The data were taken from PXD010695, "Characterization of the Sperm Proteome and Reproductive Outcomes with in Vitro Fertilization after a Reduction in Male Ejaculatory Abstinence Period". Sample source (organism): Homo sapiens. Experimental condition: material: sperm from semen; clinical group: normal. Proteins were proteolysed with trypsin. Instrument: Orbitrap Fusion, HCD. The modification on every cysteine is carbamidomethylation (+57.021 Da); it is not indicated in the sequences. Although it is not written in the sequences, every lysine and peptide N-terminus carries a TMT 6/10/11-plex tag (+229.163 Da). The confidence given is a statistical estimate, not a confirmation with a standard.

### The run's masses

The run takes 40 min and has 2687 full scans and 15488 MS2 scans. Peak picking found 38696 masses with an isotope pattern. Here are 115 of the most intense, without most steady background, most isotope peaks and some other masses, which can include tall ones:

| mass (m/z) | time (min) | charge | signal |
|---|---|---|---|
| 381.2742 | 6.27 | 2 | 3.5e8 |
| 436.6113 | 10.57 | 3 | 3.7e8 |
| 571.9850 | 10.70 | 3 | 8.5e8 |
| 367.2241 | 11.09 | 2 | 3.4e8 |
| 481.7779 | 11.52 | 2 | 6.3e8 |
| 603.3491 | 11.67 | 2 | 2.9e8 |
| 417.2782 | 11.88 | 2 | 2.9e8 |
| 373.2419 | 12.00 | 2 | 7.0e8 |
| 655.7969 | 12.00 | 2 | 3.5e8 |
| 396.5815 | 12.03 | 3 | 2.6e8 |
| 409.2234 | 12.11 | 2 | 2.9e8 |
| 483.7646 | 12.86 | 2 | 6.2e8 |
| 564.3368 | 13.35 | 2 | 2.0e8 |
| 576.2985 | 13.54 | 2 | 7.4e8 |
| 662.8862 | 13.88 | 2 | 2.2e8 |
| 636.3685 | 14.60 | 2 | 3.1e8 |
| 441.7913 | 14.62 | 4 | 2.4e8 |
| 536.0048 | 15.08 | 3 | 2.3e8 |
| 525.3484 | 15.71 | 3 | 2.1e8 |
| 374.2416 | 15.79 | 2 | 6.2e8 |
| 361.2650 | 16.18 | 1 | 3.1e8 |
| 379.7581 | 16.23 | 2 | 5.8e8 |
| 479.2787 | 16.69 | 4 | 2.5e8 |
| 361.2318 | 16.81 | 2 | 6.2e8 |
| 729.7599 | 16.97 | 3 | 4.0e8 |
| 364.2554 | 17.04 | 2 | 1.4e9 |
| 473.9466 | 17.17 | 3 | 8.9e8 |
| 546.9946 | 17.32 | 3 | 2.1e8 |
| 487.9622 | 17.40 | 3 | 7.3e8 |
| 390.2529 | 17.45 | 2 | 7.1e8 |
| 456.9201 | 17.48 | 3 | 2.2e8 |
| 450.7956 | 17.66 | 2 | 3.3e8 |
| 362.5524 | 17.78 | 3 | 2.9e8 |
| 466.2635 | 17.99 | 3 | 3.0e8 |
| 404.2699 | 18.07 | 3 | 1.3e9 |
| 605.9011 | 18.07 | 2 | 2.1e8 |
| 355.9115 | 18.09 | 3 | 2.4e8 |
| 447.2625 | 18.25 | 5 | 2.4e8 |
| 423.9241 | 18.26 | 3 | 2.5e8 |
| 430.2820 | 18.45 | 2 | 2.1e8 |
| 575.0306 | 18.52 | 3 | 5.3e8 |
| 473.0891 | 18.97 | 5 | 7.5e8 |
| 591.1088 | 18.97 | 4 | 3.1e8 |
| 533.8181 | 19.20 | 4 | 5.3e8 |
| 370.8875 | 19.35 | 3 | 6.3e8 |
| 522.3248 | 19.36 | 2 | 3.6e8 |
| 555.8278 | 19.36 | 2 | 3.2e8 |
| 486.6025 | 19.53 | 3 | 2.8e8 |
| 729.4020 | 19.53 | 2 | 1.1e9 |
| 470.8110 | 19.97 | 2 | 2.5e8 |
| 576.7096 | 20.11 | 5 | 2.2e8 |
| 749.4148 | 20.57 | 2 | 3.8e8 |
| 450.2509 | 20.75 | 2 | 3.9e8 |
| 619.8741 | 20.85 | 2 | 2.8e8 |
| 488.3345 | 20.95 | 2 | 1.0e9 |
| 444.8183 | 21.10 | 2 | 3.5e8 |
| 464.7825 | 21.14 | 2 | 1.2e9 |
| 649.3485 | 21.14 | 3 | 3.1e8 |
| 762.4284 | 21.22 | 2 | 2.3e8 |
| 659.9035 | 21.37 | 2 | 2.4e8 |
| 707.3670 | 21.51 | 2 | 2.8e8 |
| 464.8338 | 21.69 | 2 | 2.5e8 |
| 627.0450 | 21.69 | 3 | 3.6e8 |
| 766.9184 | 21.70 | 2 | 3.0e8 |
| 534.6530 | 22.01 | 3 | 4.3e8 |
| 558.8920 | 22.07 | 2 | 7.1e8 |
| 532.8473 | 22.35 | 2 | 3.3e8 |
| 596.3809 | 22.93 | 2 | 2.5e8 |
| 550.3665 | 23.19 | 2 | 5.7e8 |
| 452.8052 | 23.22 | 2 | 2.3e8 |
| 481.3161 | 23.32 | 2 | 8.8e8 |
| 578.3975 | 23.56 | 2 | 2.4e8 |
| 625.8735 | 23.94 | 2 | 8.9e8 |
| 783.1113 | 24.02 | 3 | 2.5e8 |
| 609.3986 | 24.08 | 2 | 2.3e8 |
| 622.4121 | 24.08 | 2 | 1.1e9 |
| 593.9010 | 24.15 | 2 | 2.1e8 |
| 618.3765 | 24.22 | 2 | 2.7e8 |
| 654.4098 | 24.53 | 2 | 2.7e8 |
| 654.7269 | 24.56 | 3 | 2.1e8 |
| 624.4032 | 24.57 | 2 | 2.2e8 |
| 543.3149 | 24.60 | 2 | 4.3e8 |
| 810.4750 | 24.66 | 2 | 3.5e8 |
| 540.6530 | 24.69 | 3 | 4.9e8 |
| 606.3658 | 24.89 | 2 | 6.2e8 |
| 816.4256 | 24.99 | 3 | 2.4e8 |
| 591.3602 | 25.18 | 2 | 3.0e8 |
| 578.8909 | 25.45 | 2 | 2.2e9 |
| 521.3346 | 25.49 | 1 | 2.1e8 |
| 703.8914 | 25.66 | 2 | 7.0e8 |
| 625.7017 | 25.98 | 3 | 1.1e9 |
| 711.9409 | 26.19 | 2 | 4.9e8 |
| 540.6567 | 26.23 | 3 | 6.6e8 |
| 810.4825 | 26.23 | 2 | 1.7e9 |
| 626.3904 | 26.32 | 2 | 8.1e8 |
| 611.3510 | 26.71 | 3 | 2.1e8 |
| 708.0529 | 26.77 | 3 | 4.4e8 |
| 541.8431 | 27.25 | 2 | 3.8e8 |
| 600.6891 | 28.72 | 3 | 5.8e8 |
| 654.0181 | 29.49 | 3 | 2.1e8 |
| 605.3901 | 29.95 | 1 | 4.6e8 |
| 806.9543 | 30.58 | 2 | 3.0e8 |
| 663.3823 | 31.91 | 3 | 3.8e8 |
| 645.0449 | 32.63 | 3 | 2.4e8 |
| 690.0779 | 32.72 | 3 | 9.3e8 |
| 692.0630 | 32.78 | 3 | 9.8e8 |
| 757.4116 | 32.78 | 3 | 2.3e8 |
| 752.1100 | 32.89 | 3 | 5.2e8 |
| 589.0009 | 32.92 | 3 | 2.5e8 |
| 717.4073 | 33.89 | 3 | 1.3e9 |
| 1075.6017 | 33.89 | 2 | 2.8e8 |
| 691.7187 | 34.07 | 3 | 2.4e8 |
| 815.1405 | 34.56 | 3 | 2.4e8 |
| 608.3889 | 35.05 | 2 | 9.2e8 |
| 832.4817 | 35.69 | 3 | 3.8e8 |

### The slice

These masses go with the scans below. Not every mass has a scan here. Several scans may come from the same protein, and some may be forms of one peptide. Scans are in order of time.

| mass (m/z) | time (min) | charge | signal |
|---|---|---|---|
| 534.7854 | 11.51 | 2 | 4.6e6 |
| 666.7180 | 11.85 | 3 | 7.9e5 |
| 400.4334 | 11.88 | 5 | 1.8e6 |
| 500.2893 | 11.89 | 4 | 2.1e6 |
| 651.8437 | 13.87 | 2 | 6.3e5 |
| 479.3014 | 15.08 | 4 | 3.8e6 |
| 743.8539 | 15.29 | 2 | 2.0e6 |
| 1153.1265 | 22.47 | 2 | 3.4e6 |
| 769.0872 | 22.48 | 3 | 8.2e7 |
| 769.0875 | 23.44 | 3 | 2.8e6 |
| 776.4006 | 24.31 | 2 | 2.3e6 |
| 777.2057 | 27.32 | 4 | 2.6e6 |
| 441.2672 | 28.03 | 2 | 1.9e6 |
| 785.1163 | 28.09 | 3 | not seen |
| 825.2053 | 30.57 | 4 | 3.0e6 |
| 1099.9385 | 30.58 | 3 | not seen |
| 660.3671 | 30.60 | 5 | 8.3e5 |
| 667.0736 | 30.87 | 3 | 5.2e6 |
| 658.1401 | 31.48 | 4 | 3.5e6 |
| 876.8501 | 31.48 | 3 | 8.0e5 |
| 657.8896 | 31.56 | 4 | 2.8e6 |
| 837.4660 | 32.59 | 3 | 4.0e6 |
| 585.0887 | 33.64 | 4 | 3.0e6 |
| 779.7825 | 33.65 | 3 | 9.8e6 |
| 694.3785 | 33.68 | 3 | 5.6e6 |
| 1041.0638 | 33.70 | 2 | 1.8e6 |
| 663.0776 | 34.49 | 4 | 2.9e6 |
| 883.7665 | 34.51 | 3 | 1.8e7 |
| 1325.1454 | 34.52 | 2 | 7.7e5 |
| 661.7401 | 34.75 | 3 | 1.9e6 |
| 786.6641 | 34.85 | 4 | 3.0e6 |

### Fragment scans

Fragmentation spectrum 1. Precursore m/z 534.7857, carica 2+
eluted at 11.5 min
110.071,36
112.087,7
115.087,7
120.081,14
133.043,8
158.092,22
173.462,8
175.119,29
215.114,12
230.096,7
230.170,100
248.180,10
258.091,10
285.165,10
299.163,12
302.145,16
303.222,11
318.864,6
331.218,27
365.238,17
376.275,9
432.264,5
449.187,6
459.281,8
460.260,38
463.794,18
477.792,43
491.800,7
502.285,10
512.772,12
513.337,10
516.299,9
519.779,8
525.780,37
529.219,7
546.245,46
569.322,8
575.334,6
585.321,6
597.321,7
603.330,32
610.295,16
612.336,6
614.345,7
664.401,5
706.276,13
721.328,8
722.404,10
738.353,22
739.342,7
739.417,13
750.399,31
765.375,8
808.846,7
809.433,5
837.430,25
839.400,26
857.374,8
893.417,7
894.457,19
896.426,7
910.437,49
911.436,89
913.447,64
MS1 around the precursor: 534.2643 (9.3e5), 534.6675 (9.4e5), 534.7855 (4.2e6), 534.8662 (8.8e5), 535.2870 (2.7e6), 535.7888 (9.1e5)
Peak labels: 175.12 y1 | 610.30 y6 | 738.35 y7 | 331.22 b1 | 459.28 b2 | 516.30 b3 | 603.33 b4 | 750.40 b5 | 837.43 b6 | 894.46 b7 | 158.09 y1-NH3 | 215.11 y2-NH3 | 302.15 y3-NH3 | 721.33 y7-NH3 | 585.32 b4-H2O | 303.22 a1 | 575.33 a4 | 722.40 a5 | 809.43 a6 | 525.78 precursor-H2O++ | 112.09 R-NH3 immonium | 120.08 F immonium | 230.17 tag ion
Proposed peptide: TQGSFSGR
Match probability: 99%
Source protein: Transmembrane protein 179B (TMEM179B, Q7Z7N9)

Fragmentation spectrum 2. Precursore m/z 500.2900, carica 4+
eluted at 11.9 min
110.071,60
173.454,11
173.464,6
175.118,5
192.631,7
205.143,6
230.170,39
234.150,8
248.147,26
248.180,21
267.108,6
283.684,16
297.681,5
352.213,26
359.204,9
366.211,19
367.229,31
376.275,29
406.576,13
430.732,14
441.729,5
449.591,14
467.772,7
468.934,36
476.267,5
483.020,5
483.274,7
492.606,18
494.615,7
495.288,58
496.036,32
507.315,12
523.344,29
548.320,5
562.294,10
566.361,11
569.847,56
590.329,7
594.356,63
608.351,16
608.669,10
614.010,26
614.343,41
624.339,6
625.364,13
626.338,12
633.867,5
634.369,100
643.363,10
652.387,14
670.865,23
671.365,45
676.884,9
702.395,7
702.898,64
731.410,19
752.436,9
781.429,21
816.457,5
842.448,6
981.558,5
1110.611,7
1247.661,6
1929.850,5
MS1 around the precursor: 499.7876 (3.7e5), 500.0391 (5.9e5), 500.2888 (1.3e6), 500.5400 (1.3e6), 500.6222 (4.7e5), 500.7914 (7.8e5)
Peak labels: 376.28 y1 | 523.34 y2 | 652.39 y3 | 781.43 y4 | 569.85 y5++ | 634.37 y6++ | 702.90 y7++ | 468.93 y7+++ | 752.44 y8++ | 816.46 y9++ | 367.23 b1 | 495.29 b2 | 248.15 b2++ | 594.36 b3 | 297.68 b3++ | 731.41 b4 | 366.21 b4++ | 430.73 b5++ | 406.58 b6+++ | 449.59 b7+++ | 492.61 b8+++ | 625.36 y6-H2O++ | 842.45 b5-H2O | 566.36 a3 | 496.04 precursor-NH3++++ | 267.11 internal HE | 110.07 H immonium | 230.17 tag ion
Proposed peptide: HQVHEKEEFK
Match probability: 99%
Source protein: Neurofibromin (NF1, P21359)

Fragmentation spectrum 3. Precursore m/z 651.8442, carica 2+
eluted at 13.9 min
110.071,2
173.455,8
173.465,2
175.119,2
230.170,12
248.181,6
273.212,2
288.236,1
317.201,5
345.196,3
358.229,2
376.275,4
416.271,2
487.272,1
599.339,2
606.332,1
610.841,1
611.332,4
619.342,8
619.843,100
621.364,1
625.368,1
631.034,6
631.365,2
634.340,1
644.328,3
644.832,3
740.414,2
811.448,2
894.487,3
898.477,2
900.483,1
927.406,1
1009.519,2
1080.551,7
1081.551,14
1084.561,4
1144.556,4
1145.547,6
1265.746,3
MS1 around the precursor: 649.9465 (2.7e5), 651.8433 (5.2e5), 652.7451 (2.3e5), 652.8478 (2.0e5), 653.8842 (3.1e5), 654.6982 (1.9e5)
Peak labels: 376.28 y1 | 740.41 y4 | 811.45 y5 | 345.20 b1 | 927.41 b6 | 894.49 y6-CH4SO | 317.20 a1 | 619.84 precursor-CH4SO++ | 230.17 tag ion
Proposed peptide: DM[Oxidation]ASNYK
Match probability: 90%
Source protein: Myoglobin (MB, P02144)

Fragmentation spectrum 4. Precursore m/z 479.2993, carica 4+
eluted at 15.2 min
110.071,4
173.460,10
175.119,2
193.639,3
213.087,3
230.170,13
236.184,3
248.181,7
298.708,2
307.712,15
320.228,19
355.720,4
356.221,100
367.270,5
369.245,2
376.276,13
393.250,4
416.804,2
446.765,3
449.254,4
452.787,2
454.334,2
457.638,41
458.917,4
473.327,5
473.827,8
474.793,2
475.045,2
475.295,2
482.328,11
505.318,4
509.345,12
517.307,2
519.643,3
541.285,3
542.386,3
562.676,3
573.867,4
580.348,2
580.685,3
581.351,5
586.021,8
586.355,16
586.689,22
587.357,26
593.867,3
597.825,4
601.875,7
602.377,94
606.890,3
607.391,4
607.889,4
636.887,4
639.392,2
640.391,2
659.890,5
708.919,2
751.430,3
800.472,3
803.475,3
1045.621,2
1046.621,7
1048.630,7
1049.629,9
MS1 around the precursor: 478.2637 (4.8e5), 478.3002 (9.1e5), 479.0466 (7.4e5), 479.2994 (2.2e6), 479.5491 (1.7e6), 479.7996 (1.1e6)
Peak labels: 376.28 y1 | 367.27 y2++ | 416.80 y3++ | 473.83 y4++ | 509.35 y5++ | 573.87 y6++ | 602.38 y7++ | 659.89 y8++ | 193.64 b1++ | 298.71 b3++ | 356.22 b4++ | 449.25 b6++ | 593.87 y7-NH3++ | 482.33 b2-NH3 | 751.43 b5-NH3 | 474.79 precursor-H2O++++ | 475.05 precursor-NH3++++ | 213.09 internal PN[Deamidated] | 230.17 tag ion | 475.30 precursor-NH3++++ isotope
Proposed peptide: RIPN[Deamidated]GEANVKK
Match probability: 99%
Source protein: Serine/threonine-protein kinase STK11 (STK11, Q15831)

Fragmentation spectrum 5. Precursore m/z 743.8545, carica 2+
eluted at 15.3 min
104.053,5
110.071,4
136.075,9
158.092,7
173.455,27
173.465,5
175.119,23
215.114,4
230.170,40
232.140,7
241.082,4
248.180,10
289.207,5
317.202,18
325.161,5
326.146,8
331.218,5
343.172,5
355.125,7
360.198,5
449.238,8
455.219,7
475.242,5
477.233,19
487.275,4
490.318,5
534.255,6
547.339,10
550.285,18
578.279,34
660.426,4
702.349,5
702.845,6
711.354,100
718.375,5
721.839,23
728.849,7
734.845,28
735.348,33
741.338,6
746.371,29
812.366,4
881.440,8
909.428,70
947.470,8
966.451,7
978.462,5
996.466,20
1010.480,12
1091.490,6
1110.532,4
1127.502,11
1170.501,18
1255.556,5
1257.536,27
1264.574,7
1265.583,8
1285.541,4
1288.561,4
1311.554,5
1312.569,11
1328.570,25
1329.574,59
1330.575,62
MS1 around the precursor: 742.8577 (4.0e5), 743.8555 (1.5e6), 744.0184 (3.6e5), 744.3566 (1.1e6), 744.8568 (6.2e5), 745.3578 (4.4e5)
Peak labels: 175.12 y1 | 232.14 y2 | 360.20 y3 | 741.34 y6 | 812.37 y7 | 455.22 y8++ | 1010.48 y9 | 1170.50 y10 | 317.20 b1 | 477.23 b2 | 578.28 b3 | 746.37 b5 | 909.43 b6 | 996.47 b7 | 1127.50 b8 | 1255.56 b9 | 1312.57 b10 | 158.09 y1-NH3 | 215.11 y2-NH3 | 343.17 y3-NH3 | 978.46 b7-H2O | 289.21 a1 | 449.24 a2 | 550.29 a3 | 718.38 a5 | 881.44 a6 | 734.85 precursor-H2O++ | 104.05 M immonium | 136.08 Y immonium | 230.17 tag ion | 735.35 precursor-H2O++ isotope
Proposed peptide: SCTPAYSMQGR
Match probability: 99%
Source protein: Protein CIMAP1D (CIMAP1D, Q3SX64)

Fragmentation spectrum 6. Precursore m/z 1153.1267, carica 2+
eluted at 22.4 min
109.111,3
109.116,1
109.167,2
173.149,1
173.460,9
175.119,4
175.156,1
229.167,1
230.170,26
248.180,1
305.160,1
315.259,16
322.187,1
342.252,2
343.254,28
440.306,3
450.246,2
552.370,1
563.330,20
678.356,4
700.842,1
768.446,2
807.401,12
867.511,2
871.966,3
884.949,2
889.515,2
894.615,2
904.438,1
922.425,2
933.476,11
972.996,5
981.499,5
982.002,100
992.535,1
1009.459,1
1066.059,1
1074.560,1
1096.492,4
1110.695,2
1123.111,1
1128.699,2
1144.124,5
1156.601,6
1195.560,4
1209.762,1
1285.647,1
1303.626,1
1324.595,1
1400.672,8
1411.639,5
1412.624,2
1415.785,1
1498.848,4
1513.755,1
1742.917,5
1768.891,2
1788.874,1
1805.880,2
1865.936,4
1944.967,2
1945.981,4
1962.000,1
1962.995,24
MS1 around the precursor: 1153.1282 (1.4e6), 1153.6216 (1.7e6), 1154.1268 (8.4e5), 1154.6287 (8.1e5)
Peak labels: 175.12 y1 | 322.19 y2 | 450.25 y3 | 563.33 y4 | 678.36 y5 | 807.40 y6 | 922.43 y7 | 1009.46 y8 | 1096.49 y9 | 1195.56 y10 | 1324.60 y11 | 1411.64 y12 | 1768.89 y13 | 884.95 y13++ | 1865.94 y14 | 933.48 y14++ | 1963.00 y15 | 982.00 y15++ | 343.25 b1 | 440.31 b2 | 894.62 b4 | 1110.70 b6 | 1209.76 b7 | 1498.85 b10 | 1742.92 b12 | 871.97 b12++ | 992.54 b14++ | 1066.06 b15++ | 305.16 y2-NH3 | 1945.98 y15-NH3 | 973.00 y15-H2O++ | 315.26 a1 | 1144.12 precursor-H2O++ | 552.37 internal PPK | 768.45 internal PPKSE | 867.51 internal PPKSEV | 230.17 tag ion
Proposed peptide: LPPKSEVSSDEDIQFR
Match probability: 99%
Source protein: Trifunctional enzyme subunit alpha, mitochondrial (HADHA, P40939)

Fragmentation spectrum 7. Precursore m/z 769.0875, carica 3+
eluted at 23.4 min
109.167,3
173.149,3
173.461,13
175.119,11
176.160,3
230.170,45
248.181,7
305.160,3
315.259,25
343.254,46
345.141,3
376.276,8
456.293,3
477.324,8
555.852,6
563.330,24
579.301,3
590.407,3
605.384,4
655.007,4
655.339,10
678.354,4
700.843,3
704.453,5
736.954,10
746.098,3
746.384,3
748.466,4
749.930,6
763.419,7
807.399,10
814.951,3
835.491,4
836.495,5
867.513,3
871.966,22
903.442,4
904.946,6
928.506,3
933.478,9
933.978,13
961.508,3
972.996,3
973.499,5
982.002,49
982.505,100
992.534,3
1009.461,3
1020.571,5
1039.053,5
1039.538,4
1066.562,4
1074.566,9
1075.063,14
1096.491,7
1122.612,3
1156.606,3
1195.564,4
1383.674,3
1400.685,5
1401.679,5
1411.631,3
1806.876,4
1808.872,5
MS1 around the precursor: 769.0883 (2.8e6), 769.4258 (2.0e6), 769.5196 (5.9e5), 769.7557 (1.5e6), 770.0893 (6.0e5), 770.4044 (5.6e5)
The same neutral mass as scan 6, in a different charge state. Recurring here: that scan's y5, y6, y8, y9, y10, y12, y14++ and y15++.
Peak labels: 175.12 y1 | 563.33 y4 | 678.35 y5 | 807.40 y6 | 1009.46 y8 | 1096.49 y9 | 1195.56 y10 | 1411.63 y12 | 933.48 y14++ | 982.00 y15++ | 655.01 y15+++ | 343.25 b1 | 555.85 b6++ | 605.38 b7++ | 749.93 b10++ | 871.97 b12++ | 928.51 b13++ | 992.53 b14++ | 305.16 y2-NH3 | 973.00 y15-H2O++ | 315.26 a1 | 867.51 internal PPKSEV | 230.17 tag ion | 933.98 y14++ isotope | 973.50 y15-H2O++ isotope | 982.51 y15++ isotope
Proposed peptide: LPPKSEVSSDEDIQFR
Match probability: 99%
Source protein: Trifunctional enzyme subunit alpha, mitochondrial (HADHA, P40939)

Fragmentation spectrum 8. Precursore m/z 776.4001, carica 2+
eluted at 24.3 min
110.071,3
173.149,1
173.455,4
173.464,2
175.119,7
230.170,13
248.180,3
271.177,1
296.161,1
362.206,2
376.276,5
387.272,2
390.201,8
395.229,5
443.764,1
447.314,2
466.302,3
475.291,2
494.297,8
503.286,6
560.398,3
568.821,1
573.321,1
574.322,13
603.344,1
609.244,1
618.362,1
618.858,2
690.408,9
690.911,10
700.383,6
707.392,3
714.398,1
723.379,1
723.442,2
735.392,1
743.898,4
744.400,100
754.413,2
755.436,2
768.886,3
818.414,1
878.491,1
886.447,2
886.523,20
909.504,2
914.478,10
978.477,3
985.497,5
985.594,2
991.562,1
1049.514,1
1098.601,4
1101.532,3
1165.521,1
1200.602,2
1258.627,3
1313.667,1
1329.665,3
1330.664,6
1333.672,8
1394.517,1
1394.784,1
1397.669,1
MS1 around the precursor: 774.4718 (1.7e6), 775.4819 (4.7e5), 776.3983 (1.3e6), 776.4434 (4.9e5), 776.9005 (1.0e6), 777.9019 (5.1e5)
Peak labels: 175.12 y1 | 387.27 y3 | 603.34 y5 | 978.48 y8 | 1049.51 y9 | 390.20 b1 | 503.29 b2 | 574.32 b3 | 818.41 b5 | 1165.52 b8 | 271.18 y2-NH3 | 914.48 y8-CH4SO | 1098.60 y10-CH4SO | 754.41 b5-CH4SO | 1101.53 b8-CH4SO | 1200.60 b9-CH4SO | 362.21 a1 | 475.29 a2 | 744.40 precursor-CH4SO++ | 230.17 tag ion
Proposed peptide: CLAPM[Oxidation]MSEVIR
Match probability: 90%
Competing matches: CLAPMM[Oxidation]SEVIR (5%)
Source protein: Trifunctional enzyme subunit alpha, mitochondrial (HADHA, P40939)

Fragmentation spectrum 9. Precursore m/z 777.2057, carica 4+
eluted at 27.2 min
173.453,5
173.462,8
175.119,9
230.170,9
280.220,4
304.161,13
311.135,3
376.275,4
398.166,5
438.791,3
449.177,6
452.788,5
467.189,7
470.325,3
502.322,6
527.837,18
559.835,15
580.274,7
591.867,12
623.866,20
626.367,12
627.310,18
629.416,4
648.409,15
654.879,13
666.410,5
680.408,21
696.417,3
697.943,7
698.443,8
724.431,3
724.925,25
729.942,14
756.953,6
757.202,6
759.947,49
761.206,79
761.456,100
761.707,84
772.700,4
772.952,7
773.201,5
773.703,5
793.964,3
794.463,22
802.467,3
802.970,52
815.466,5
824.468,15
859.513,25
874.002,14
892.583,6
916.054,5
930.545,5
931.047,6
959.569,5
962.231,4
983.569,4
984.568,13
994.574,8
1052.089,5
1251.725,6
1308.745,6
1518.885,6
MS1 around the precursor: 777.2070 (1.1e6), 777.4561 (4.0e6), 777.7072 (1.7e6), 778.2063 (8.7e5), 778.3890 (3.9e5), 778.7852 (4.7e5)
Peak labels: 175.12 y1 | 304.16 y2 | 627.31 y5 | 984.57 y6 | 1251.73 y9 | 626.37 y9++ | 1308.75 y10 | 654.88 y10++ | 1518.89 y12 | 759.95 y12++ | 824.47 y13++ | 874.00 y14++ | 930.55 y15++ | 994.57 y16++ | 1052.09 y17++ | 452.79 b4++ | 502.32 b5++ | 559.84 b6++ | 623.87 b7++ | 680.41 b8++ | 729.94 b9++ | 794.46 b10++ | 859.51 b18+++ | 815.47 y13-H2O++ | 761.21 precursor-CH4SO++++ | 772.70 precursor-H2O++++ | 772.95 precursor-NH3++++ | 230.17 tag ion | 761.46 precursor-CH4SO++++ isotope | 761.71 precursor-CH4SO++++ 2nd isotope | 773.20 precursor-NH3++++ isotope | 931.05 y15++ isotope
Proposed peptide: KM[Oxidation]GLVDQLVEPLGPGLKPPEER
Match probability: 99%
Source protein: Trifunctional enzyme subunit alpha, mitochondrial (HADHA, P40939)

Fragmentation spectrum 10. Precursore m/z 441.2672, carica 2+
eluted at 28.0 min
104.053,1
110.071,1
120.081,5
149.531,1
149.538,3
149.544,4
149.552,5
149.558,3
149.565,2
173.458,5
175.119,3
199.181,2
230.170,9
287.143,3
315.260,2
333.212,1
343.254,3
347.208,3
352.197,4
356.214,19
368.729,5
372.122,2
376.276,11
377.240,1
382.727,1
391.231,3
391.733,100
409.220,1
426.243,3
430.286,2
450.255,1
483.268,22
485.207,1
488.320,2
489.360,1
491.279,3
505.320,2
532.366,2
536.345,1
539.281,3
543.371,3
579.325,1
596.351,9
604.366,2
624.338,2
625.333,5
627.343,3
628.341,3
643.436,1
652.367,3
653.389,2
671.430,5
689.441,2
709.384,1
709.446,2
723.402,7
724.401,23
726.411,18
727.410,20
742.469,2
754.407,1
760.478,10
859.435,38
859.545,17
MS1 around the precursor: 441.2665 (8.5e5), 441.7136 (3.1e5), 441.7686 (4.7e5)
Peak labels: -
Proposed peptide: no peptide assigned

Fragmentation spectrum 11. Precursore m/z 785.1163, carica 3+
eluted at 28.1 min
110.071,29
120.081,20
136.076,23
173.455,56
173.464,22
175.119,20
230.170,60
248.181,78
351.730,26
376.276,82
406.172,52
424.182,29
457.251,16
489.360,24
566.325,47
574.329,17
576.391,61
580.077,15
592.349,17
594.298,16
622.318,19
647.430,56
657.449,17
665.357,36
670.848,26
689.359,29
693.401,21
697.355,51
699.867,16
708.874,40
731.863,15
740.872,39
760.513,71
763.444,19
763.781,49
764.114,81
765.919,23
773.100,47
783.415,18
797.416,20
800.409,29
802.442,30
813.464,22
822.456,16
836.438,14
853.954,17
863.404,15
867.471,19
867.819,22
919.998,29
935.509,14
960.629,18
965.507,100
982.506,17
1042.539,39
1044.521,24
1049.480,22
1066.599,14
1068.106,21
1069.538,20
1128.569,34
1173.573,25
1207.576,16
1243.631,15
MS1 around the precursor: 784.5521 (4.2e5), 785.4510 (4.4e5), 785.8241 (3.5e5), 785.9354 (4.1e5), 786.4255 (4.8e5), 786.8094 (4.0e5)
Peak labels: 376.28 y1 | 489.36 y2 | 576.39 y3 | 647.43 y4 | 760.51 y5 | 960.63 y7 | 351.73 b2++ | 566.33 b6++ | 697.36 b8++ | 740.87 b9++ | 797.42 b10++ | 853.95 b11++ | 731.86 b9-H2O++ | 763.78 precursor-CH4SO+++ | 230.17 tag ion | 764.11 precursor-CH4SO+++ isotope
Proposed peptide: KDLNSDM[Oxidation]DSILASLK
Match probability: 99%
Source protein: Trifunctional enzyme subunit alpha, mitochondrial (HADHA, P40939)
Probable second peptide in the scan: AQGGQELEMISGTMTSEK, 3+, precursor 785.74. Ions: 592.35 y3 | 693.40 y4 | 800.41 b6 | 982.51 y7 | 1042.54 b8 | 1069.54 y8 | 1173.57 b9

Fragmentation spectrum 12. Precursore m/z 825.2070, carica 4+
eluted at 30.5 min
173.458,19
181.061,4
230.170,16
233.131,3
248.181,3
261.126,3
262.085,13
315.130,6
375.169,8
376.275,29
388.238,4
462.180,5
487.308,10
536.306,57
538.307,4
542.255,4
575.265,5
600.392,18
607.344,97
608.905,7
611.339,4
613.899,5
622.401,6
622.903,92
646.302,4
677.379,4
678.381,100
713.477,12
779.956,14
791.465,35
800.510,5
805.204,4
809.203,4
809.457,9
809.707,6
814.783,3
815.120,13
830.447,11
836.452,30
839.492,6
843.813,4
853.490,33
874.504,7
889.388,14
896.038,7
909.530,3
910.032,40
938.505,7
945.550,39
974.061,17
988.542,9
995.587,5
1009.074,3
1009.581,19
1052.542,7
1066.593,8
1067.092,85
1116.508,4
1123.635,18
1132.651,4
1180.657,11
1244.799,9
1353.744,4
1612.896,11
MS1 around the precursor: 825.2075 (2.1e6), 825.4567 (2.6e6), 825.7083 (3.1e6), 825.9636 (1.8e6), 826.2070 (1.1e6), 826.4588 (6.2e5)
Peak labels: 376.28 y1 | 536.31 y2 | 607.34 y3 | 678.38 y4 | 791.47 y5 | 938.51 y6 | 1052.54 y7 | 388.24 b2 | 487.31 b3 | 600.39 b4 | 713.48 b5 | 800.51 b6 | 1244.80 b8 | 622.90 b8++ | 779.96 b11++ | 853.49 b12++ | 910.03 b13++ | 945.55 b14++ | 974.06 b15++ | 1009.58 b16++ | 1067.09 b17++ | 1123.64 b18++ | 1180.66 b19++ | 874.50 y6-CH4SO | 988.54 y7-CH4SO | 613.90 b8-H2O++ | 809.20 precursor-CH4SO++++ | 233.13 internal M[Oxidation]L-CO | 261.13 internal M[Oxidation]L | 262.09 internal NM[Oxidation] | 315.13 internal AGAD | 375.17 internal INM[Oxidation] | 462.18 internal PGCF | 575.27 internal PGCFI | 646.30 internal PGCFIA | 230.17 tag ion | 809.46 precursor-CH4SO++++ isotope | 809.71 precursor-CH4SO++++ 2nd isotope
Proposed peptide: SAVLISSKPGCFIAGADINM[Oxidation]LAACK
Match probability: 99%
Source protein: Trifunctional enzyme subunit alpha, mitochondrial (HADHA, P40939)

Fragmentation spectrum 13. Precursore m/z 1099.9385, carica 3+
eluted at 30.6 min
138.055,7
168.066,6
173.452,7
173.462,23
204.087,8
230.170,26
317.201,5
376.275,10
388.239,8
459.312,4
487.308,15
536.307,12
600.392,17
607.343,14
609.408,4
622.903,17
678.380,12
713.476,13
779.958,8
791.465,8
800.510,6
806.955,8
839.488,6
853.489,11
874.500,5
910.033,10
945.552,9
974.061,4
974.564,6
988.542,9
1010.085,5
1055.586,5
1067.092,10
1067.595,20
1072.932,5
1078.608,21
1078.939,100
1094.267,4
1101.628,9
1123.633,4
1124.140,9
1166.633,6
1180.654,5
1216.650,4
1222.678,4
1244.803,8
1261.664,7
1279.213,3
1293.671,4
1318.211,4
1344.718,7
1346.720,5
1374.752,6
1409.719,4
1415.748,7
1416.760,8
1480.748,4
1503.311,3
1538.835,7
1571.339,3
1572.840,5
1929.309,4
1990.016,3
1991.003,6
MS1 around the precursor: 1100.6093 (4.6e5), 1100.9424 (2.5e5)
Same neutral mass as scan 12, in a different charge state and at about the same time. The peaks in common include that scan's b17++, b18++, b19++, y1, y2, y3, y4 and y5.
Peak labels: 376.28 y1 | 536.31 y2 | 607.34 y3 | 678.38 y4 | 791.47 y5 | 317.20 b1 | 388.24 b2 | 487.31 b3 | 600.39 b4 | 713.48 b5 | 800.51 b6 | 1244.80 b8 | 622.90 b8++ | 779.96 b11++ | 853.49 b12++ | 910.03 b13++ | 945.55 b14++ | 974.06 b15++ | 1067.09 b17++ | 1123.63 b18++ | 1180.65 b19++ | 874.50 y6-CH4SO | 988.54 y7-CH4SO | 1101.63 y8-CH4SO | 1216.65 y9-CH4SO | 1344.72 y11-CH4SO | 1415.75 y12-CH4SO | 1990.02 y17-CH4SO | 459.31 a3 | 1078.61 precursor-CH4SO+++ | 1094.27 precursor-NH3+++ | 230.17 tag ion | 974.56 b15++ isotope | 1067.60 b17++ isotope | 1124.14 b18++ isotope | 1416.76 y12-CH4SO isotope | 1991.00 y17-CH4SO isotope
Proposed peptide: SAVLISSKPGCFIAGADINM[Oxidation]LAACK
Match probability: 99%
Source protein: Trifunctional enzyme subunit alpha, mitochondrial (HADHA, P40939)

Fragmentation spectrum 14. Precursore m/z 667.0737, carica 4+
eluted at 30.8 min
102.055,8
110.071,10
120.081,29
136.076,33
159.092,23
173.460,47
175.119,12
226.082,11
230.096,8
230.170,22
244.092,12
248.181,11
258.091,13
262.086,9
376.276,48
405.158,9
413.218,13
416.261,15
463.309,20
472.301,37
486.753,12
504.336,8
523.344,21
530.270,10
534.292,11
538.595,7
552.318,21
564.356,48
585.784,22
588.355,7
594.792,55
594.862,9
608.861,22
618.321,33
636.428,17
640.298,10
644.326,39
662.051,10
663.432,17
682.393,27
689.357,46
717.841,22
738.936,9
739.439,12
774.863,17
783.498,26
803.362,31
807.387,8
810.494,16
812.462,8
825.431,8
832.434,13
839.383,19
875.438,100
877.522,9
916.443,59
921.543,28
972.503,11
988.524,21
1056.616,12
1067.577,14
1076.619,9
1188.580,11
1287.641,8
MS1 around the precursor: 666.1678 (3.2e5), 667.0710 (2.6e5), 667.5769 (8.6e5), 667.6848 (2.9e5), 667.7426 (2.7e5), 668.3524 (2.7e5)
Peak labels: 175.12 y1 | 416.26 y3 | 618.32 y5 | 689.36 y6 | 875.44 y7 | 988.52 y8 | 472.30 b2 | 825.43 b5 | 413.22 b5++ | 972.50 b6 | 486.75 b6++ | 530.27 b7++ | 1188.58 b8 | 594.79 b8++ | 1287.64 b9 | 644.33 b9++ | 717.84 b10++ | 774.86 b11++ | 839.38 b12++ | 585.78 b8-H2O++ | 226.08 internal NE-H2O | 244.09 internal NE | 262.09 internal M[Oxidation]N | 102.06 E immonium | 110.07 H immonium | 120.08 F immonium | 159.09 W immonium | 230.17 tag ion
Proposed peptide: ELHSEFSEVM[Oxidation]NEIWASDQIR
Match probability: 99%
Source protein: Trifunctional enzyme subunit alpha, mitochondrial (HADHA, P40939)

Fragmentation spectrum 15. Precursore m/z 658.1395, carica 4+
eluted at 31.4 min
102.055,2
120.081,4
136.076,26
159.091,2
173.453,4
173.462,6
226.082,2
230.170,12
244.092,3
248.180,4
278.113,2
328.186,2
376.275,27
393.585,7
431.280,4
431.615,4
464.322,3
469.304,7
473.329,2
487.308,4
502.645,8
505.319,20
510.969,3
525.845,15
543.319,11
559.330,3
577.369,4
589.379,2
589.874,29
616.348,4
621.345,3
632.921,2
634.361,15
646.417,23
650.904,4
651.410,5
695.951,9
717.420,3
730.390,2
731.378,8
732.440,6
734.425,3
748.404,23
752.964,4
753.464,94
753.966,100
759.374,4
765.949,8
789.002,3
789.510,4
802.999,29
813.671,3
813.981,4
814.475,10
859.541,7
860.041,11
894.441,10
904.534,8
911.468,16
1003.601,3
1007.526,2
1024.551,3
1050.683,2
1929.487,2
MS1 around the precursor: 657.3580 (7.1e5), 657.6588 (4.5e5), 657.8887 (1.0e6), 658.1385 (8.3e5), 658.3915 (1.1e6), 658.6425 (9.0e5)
Peak labels: 376.28 y1 | 505.32 y2 | 634.36 y3 | 748.40 y4 | 911.47 y5 | 1024.55 y6 | 469.30 b4++ | 1050.68 b5 | 525.85 b5++ | 589.87 b6++ | 393.59 b6+++ | 646.42 b7++ | 431.28 b7+++ | 695.95 b8++ | 753.46 b9++ | 502.65 b9+++ | 803.00 b10++ | 859.54 b11++ | 487.31 y2-H2O | 616.35 y3-H2O | 730.39 y4-H2O | 731.38 y4-NH3 | 894.44 y5-NH3 | 1007.53 y6-NH3 | 226.08 internal NE-H2O | 244.09 internal NE | 278.11 internal YN | 328.19 internal LVD | 102.06 E immonium | 136.08 Y immonium | 230.17 tag ion | 431.62 b7+++ isotope | 753.97 b9++ isotope | 860.04 b11++ isotope
Proposed peptide: HKNVIQLVDVLYNEEK isolated at M+1
Match probability: 99%
Source protein: Serine/threonine-protein kinase STK11 (STK11, Q15831)

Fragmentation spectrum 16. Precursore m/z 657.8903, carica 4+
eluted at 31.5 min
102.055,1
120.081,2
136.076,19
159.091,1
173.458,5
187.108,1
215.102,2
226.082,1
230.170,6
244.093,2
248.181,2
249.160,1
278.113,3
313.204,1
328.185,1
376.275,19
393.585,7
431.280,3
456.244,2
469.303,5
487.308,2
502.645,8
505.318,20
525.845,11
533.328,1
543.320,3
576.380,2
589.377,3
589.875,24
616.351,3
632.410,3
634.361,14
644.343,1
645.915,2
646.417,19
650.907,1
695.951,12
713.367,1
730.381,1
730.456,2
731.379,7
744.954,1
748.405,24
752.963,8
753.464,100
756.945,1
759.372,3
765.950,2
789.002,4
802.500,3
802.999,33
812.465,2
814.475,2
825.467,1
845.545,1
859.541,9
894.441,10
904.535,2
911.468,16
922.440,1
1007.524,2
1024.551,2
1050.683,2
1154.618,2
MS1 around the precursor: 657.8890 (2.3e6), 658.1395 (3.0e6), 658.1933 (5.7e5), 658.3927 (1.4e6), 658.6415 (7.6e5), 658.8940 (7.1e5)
Peak labels: 376.28 y1 | 505.32 y2 | 634.36 y3 | 748.41 y4 | 911.47 y5 | 1024.55 y6 | 469.30 b4++ | 313.20 b4+++ | 1050.68 b5 | 525.85 b5++ | 589.88 b6++ | 393.59 b6+++ | 646.42 b7++ | 431.28 b7+++ | 695.95 b8++ | 753.46 b9++ | 502.65 b9+++ | 803.00 b10++ | 859.54 b11++ | 487.31 y2-H2O | 616.35 y3-H2O | 731.38 y4-NH3 | 894.44 y5-NH3 | 1007.52 y6-NH3 | 744.95 b9-NH3++ | 187.11 internal VD-CO | 215.10 internal VD | 226.08 internal NE-H2O | 244.09 internal NE | 278.11 internal YN | 328.19 internal LVD | 456.24 internal QLVD | 102.06 E immonium | 136.08 Y immonium | 230.17 tag ion
Proposed peptide: HKNVIQLVDVLYNEEK
Match probability: 99%
Source protein: Serine/threonine-protein kinase STK11 (STK11, Q15831)

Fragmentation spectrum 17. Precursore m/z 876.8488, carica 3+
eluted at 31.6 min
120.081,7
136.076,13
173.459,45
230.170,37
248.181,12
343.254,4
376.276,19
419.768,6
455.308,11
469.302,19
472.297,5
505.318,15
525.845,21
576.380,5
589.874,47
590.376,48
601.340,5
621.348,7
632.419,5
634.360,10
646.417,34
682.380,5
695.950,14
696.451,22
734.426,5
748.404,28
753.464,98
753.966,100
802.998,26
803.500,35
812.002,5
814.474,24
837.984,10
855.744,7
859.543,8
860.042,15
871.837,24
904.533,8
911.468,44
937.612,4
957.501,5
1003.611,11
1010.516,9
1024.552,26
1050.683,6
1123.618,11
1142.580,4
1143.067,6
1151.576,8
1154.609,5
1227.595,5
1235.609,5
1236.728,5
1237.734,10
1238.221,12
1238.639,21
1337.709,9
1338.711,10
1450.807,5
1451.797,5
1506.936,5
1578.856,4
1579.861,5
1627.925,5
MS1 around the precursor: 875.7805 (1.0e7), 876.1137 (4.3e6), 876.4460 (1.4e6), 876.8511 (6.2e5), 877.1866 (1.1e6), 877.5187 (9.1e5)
Same neutral mass as scan 16, at another charge and at about the same time. The peaks in common include that scan's b10++, b11++, y1, y2, y3, y4, y5 and y6.
Peak labels: 376.28 y1 | 505.32 y2 | 634.36 y3 | 748.40 y4 | 911.47 y5 | 1024.55 y6 | 1123.62 y7 | 1238.64 y8 | 1337.71 y9 | 1450.81 y10 | 1578.86 y11 | 419.77 b3++ | 469.30 b4++ | 1050.68 b5 | 525.85 b5++ | 589.87 b6++ | 646.42 b7++ | 695.95 b8++ | 753.46 b9++ | 803.00 b10++ | 859.54 b11++ | 136.08 Y immonium | 230.17 tag ion | 590.38 b6++ isotope | 696.45 b8++ isotope | 753.97 b9++ isotope | 803.50 b10++ isotope | 860.04 b11++ isotope | 1338.71 y9 isotope | 1579.86 y11 isotope
Proposed peptide: HKNVIQLVDVLYNEEK
Match probability: 99%
Source protein: Serine/threonine-protein kinase STK11 (STK11, Q15831)

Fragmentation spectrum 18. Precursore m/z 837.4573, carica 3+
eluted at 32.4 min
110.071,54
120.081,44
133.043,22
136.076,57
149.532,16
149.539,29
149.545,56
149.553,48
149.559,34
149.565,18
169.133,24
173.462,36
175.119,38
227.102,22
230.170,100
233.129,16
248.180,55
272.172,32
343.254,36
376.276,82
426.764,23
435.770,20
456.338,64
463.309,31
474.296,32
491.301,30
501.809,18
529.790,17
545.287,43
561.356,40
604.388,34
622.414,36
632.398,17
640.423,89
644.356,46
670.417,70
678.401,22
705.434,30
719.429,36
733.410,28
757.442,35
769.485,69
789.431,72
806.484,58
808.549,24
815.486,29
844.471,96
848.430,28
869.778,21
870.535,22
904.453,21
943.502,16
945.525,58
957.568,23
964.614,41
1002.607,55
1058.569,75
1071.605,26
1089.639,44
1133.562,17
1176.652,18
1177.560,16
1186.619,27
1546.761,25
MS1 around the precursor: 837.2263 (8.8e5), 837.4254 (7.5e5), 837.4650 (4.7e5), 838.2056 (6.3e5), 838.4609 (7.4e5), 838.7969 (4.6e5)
Peak labels: 175.12 y1 | 272.17 y2 | 545.29 y4 | 644.36 y5 | 757.44 y6 | 844.47 y7 | 1071.61 y9 | 1186.62 y10 | 1546.76 y14 | 343.25 b1 | 456.34 b2 | 640.42 b4 | 622.41 b4-H2O | 133.04 C(cam) immonium | 230.17 tag ion
Proposed peptide: ILPSPVQGSSEDNLSLVCLPR
Match probability: 99%
Source protein: Aspartate-rich protein 1 (DRICH1, Q6PGQ1)

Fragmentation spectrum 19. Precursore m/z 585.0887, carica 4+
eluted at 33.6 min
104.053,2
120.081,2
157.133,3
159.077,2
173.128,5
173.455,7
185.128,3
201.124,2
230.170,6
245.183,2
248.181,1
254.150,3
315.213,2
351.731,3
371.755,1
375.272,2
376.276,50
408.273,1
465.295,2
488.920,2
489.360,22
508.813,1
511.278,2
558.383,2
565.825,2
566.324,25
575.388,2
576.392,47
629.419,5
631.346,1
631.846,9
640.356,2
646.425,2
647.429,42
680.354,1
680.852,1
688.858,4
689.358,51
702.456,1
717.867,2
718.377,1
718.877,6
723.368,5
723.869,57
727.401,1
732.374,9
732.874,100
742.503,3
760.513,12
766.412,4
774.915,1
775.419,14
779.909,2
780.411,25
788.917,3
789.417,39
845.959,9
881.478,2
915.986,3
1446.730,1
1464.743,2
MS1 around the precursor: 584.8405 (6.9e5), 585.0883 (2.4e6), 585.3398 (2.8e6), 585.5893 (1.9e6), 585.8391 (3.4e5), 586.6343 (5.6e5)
Compared with scan 11, this peptide measures about 16.00 Da lighter. Shared peaks include that scan's b2++, b6++, y1, y2, y3, y4 and y5. Shifted by that mass, divided by the ion's charge: scan 11's b8++ to 689.36, b9++ to 732.87, b10++ to 789.42, b11++ to 845.96.
Peak labels: 376.28 y1 | 489.36 y2 | 245.18 y2++ | 576.39 y3 | 647.43 y4 | 760.51 y5 | 702.46 b2 | 351.73 b2++ | 408.27 b3++ | 465.30 b4++ | 508.81 b5++ | 566.32 b6++ | 631.85 b7++ | 689.36 b8++ | 1464.74 b9 | 732.87 b9++ | 789.42 b10++ | 845.96 b11++ | 881.48 b12++ | 558.38 y3-H2O | 629.42 y4-H2O | 315.21 y4-H2O++ | 742.50 y5-H2O | 371.76 y5-H2O++ | 680.35 b8-H2O++ | 680.85 b8-NH3++ | 1446.73 b9-H2O | 723.87 b9-H2O++ | 780.41 b10-H2O++ | 915.99 b13-H2O++ | 157.13 internal LA-CO | 159.08 internal AS | 173.13 internal SI-CO | 185.13 internal LA | 201.12 internal SI | 104.05 M immonium | 230.17 tag ion
Proposed peptide: KDLNSDMDSILASLK
Match probability: 99%
Source protein: Trifunctional enzyme subunit alpha, mitochondrial (HADHA, P40939)

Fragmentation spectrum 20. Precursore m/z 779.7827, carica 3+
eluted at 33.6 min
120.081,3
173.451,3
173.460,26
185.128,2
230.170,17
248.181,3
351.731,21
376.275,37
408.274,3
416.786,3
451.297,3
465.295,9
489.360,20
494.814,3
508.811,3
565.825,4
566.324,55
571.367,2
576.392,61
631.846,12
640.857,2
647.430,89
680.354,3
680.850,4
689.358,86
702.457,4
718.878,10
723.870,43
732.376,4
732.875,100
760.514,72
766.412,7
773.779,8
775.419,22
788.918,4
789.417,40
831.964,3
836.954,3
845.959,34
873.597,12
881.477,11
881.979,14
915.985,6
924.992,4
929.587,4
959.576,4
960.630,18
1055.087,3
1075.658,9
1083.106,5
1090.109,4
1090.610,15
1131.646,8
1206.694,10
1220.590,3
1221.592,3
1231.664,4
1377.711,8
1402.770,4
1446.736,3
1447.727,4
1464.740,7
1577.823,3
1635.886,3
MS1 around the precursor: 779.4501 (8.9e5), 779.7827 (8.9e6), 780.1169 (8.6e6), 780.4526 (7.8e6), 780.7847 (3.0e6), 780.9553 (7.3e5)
The same neutral mass as scan 19, at another charge and at about the same time. Recurring here: scan 19's b10++, b11++, b12++, y1, y2, y3, y4 and y5.
Peak labels: 376.28 y1 | 489.36 y2 | 576.39 y3 | 647.43 y4 | 760.51 y5 | 873.60 y6 | 960.63 y7 | 1075.66 y8 | 1206.69 y9 | 1635.89 y13 | 702.46 b2 | 351.73 b2++ | 408.27 b3++ | 929.59 b4 | 465.30 b4++ | 508.81 b5++ | 1131.65 b6 | 566.32 b6++ | 631.85 b7++ | 1377.71 b8 | 689.36 b8++ | 1464.74 b9 | 732.88 b9++ | 1577.82 b10 | 789.42 b10++ | 845.96 b11++ | 881.48 b12++ | 924.99 b13++ | 680.35 b8-H2O++ | 680.85 b8-NH3++ | 1446.74 b9-H2O | 1447.73 b9-NH3 | 723.87 b9-H2O++ | 836.95 b11-H2O++ | 915.99 b13-H2O++ | 773.78 precursor-H2O+++ | 185.13 internal LA | 230.17 tag ion | 881.98 b12++ isotope
Proposed peptide: KDLNSDMDSILASLK
Match probability: 99%
Source protein: Trifunctional enzyme subunit alpha, mitochondrial (HADHA, P40939)

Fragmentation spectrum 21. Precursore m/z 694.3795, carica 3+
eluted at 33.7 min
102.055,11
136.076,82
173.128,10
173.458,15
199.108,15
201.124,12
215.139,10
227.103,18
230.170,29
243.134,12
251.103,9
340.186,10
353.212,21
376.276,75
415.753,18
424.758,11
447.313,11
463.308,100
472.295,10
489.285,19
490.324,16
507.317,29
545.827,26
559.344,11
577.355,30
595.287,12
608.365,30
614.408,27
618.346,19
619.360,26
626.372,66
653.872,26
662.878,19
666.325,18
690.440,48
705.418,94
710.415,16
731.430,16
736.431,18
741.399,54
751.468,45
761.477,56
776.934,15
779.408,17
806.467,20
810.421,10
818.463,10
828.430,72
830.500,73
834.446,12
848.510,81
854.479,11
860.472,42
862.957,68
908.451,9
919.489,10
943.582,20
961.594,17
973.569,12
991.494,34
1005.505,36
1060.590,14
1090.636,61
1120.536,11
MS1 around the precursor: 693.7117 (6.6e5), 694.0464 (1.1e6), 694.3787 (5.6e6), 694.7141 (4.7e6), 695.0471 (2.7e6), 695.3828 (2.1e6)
Peak labels: 376.28 y1 | 463.31 y2 | 626.37 y3 | 741.40 y4 | 828.43 y5 | 991.49 y6 | 1120.54 y7 | 490.32 b2 | 577.36 b3 | 690.44 b4 | 761.48 b5 | 848.51 b6 | 961.59 b7 | 1090.64 b8 | 608.37 y3-H2O | 810.42 y5-H2O | 559.34 b3-H2O | 830.50 b6-H2O | 943.58 b7-H2O | 173.13 internal IS-CO | 201.12 internal IS | 215.14 internal LE-CO | 243.13 internal LE | 251.10 internal YS | 102.06 E immonium | 136.08 Y immonium | 230.17 tag ion
Proposed peptide: FISLASLEYSDYSK
Match probability: 99%
Source protein: Translation initiation factor eIF2B subunit alpha (EIF2B1, Q14232)

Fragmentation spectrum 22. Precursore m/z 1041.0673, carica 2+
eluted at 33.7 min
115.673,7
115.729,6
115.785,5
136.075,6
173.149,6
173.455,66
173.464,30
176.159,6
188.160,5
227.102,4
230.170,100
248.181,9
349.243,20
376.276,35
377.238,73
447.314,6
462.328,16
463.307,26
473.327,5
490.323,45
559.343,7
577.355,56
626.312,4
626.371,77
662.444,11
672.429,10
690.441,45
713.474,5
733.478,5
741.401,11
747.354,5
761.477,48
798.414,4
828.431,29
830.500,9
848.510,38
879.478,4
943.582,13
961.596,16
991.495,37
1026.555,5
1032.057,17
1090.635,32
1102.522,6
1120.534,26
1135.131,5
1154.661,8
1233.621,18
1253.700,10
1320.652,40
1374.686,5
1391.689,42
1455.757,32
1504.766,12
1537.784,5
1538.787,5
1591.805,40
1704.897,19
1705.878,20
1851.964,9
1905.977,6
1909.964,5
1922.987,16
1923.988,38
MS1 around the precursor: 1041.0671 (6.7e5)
Same neutral mass as scan 21, at another charge and at about the same time. Recurring here: that scan's b8, y1, y2, y3, y4, y5, y6 and y7.
Peak labels: 376.28 y1 | 463.31 y2 | 626.37 y3 | 741.40 y4 | 828.43 y5 | 991.50 y6 | 1120.53 y7 | 1233.62 y8 | 1320.65 y9 | 1391.69 y10 | 1504.77 y11 | 1591.81 y12 | 1704.90 y13 | 377.24 b1 | 490.32 b2 | 577.36 b3 | 690.44 b4 | 761.48 b5 | 848.51 b6 | 961.60 b7 | 1090.64 b8 | 1253.70 b9 | 1455.76 b11 | 1102.52 y7-H2O | 559.34 b3-H2O | 672.43 b4-H2O | 830.50 b6-H2O | 943.58 b7-H2O | 349.24 a1 | 462.33 a2 | 662.44 a4 | 733.48 a5 | 1032.06 precursor-H2O++ | 136.08 Y immonium | 230.17 tag ion
Proposed peptide: FISLASLEYSDYSK
Match probability: 99%
Source protein: Translation initiation factor eIF2B subunit alpha (EIF2B1, Q14232)

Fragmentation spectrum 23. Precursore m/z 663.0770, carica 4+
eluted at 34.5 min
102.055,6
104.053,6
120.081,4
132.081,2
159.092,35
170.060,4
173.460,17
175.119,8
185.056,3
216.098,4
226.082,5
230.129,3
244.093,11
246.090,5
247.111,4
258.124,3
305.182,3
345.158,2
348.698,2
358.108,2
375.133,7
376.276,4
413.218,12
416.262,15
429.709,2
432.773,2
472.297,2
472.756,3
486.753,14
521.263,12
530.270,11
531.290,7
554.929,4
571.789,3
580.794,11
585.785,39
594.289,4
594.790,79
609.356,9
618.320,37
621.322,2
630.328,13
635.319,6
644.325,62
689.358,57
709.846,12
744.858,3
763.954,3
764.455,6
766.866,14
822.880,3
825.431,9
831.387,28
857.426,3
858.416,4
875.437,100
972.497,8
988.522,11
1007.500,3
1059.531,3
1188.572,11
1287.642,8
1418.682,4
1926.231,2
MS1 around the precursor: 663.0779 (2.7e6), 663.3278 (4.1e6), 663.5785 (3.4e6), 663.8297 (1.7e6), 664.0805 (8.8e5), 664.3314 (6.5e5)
Compared with scan 14, the neutral mass is about 15.99 Da lighter. Shared peaks include that scan's b9, b9++, y1, y3, y5, y6, y7 and y8. Moved by the same mass, divided by the ion's charge: that scan's b10++ to 709.85, b11++ to 766.87, b12++ to 831.39.
Peak labels: 175.12 y1 | 416.26 y3 | 531.29 y4 | 618.32 y5 | 689.36 y6 | 875.44 y7 | 988.52 y8 | 472.30 b2 | 609.36 b3 | 305.18 b3++ | 348.70 b4++ | 825.43 b5 | 413.22 b5++ | 972.50 b6 | 486.75 b6++ | 1059.53 b7 | 530.27 b7++ | 1188.57 b8 | 594.79 b8++ | 1287.64 b9 | 644.33 b9++ | 1418.68 b10 | 709.85 b10++ | 766.87 b11++ | 831.39 b12++ | 857.43 y7-H2O | 858.42 y7-NH3 | 429.71 y7-NH3++ | 521.26 b7-H2O++ | 585.79 b8-H2O++ | 635.32 b9-H2O++ | 822.88 b12-NH3++ | 216.10 internal NE-CO | 226.08 internal NE-H2O | 230.13 internal WA-CO | 244.09 internal NE | 246.09 internal MN | 258.12 internal WA | 345.16 internal VMN | 375.13 internal MNE | 102.06 E immonium | 104.05 M immonium | 120.08 F immonium | 159.09 W immonium
Proposed peptide: ELHSEFSEVMNEIWASDQIR
Match probability: 99%
Source protein: Trifunctional enzyme subunit alpha, mitochondrial (HADHA, P40939)

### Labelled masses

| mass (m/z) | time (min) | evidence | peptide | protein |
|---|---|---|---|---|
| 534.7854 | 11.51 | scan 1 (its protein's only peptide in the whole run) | TQGSFSGR | TMEM179B (rests on one peptide) |
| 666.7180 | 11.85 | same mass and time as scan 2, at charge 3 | HQVHEKEEFK | NF1 |
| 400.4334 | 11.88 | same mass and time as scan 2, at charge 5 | HQVHEKEEFK | NF1 |
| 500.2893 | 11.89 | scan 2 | HQVHEKEEFK | NF1 |
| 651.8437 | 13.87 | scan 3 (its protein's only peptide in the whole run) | DM[Oxidation]ASNYK | MB (rests on one peptide) |
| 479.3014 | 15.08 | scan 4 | RIPN[Deamidated]GEANVKK | STK11 |
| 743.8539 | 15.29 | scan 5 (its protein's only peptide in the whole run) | SCTPAYSMQGR | CIMAP1D (rests on one peptide) |
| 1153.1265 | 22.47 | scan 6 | LPPKSEVSSDEDIQFR | HADHA |
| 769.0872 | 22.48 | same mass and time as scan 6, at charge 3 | LPPKSEVSSDEDIQFR | HADHA |
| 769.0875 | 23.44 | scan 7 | LPPKSEVSSDEDIQFR | HADHA |
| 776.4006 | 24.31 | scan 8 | CLAPM[Oxidation]MSEVIR (site uncertain) | HADHA |
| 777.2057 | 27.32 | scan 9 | KM[Oxidation]GLVDQLVEPLGPGLKPPEER | HADHA |
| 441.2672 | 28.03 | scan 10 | unknown | - |
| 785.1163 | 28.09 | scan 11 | KDLNSDM[Oxidation]DSILASLK | HADHA |
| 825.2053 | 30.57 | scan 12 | SAVLISSKPGCFIAGADINM[Oxidation]LAACK | HADHA |
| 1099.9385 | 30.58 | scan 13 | SAVLISSKPGCFIAGADINM[Oxidation]LAACK | HADHA |
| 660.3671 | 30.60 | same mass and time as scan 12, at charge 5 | SAVLISSKPGCFIAGADINM[Oxidation]LAACK | HADHA |
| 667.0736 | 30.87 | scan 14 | ELHSEFSEVM[Oxidation]NEIWASDQIR | HADHA |
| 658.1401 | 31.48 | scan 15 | HKNVIQLVDVLYNEEK isolated at M+1 | STK11 |
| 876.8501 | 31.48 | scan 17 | HKNVIQLVDVLYNEEK | STK11 |
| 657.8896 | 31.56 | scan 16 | HKNVIQLVDVLYNEEK | STK11 |
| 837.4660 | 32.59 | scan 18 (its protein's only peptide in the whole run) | ILPSPVQGSSEDNLSLVCLPR | DRICH1 (rests on one peptide) |
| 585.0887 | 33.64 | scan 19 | KDLNSDMDSILASLK | HADHA |
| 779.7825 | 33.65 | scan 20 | KDLNSDMDSILASLK | HADHA |
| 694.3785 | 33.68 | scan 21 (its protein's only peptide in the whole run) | FISLASLEYSDYSK | EIF2B1 (rests on one peptide) |
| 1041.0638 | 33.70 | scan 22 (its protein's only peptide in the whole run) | FISLASLEYSDYSK | EIF2B1 (rests on one peptide) |
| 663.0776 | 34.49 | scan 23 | ELHSEFSEVMNEIWASDQIR | HADHA |
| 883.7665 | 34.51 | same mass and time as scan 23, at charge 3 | ELHSEFSEVMNEIWASDQIR | HADHA |
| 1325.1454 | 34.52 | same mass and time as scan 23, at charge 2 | ELHSEFSEVMNEIWASDQIR | HADHA |
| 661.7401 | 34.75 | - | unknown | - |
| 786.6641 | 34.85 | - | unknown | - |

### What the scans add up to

- Scans 4, 15, 16 and 17: 2 peptides of Serine/threonine-protein kinase STK11 (STK11, Q15831). These scans cover residues 87-97 and 107-122 of its 433 residues.
- Scans 6, 7, 8, 9, 11, 12, 13, 14, 19, 20 and 23: 6 peptides of Trifunctional enzyme subunit alpha, mitochondrial (HADHA, P40939). These scans cover residues 67-111, 214-235, 550-560 and 646-676 of its 763 residues.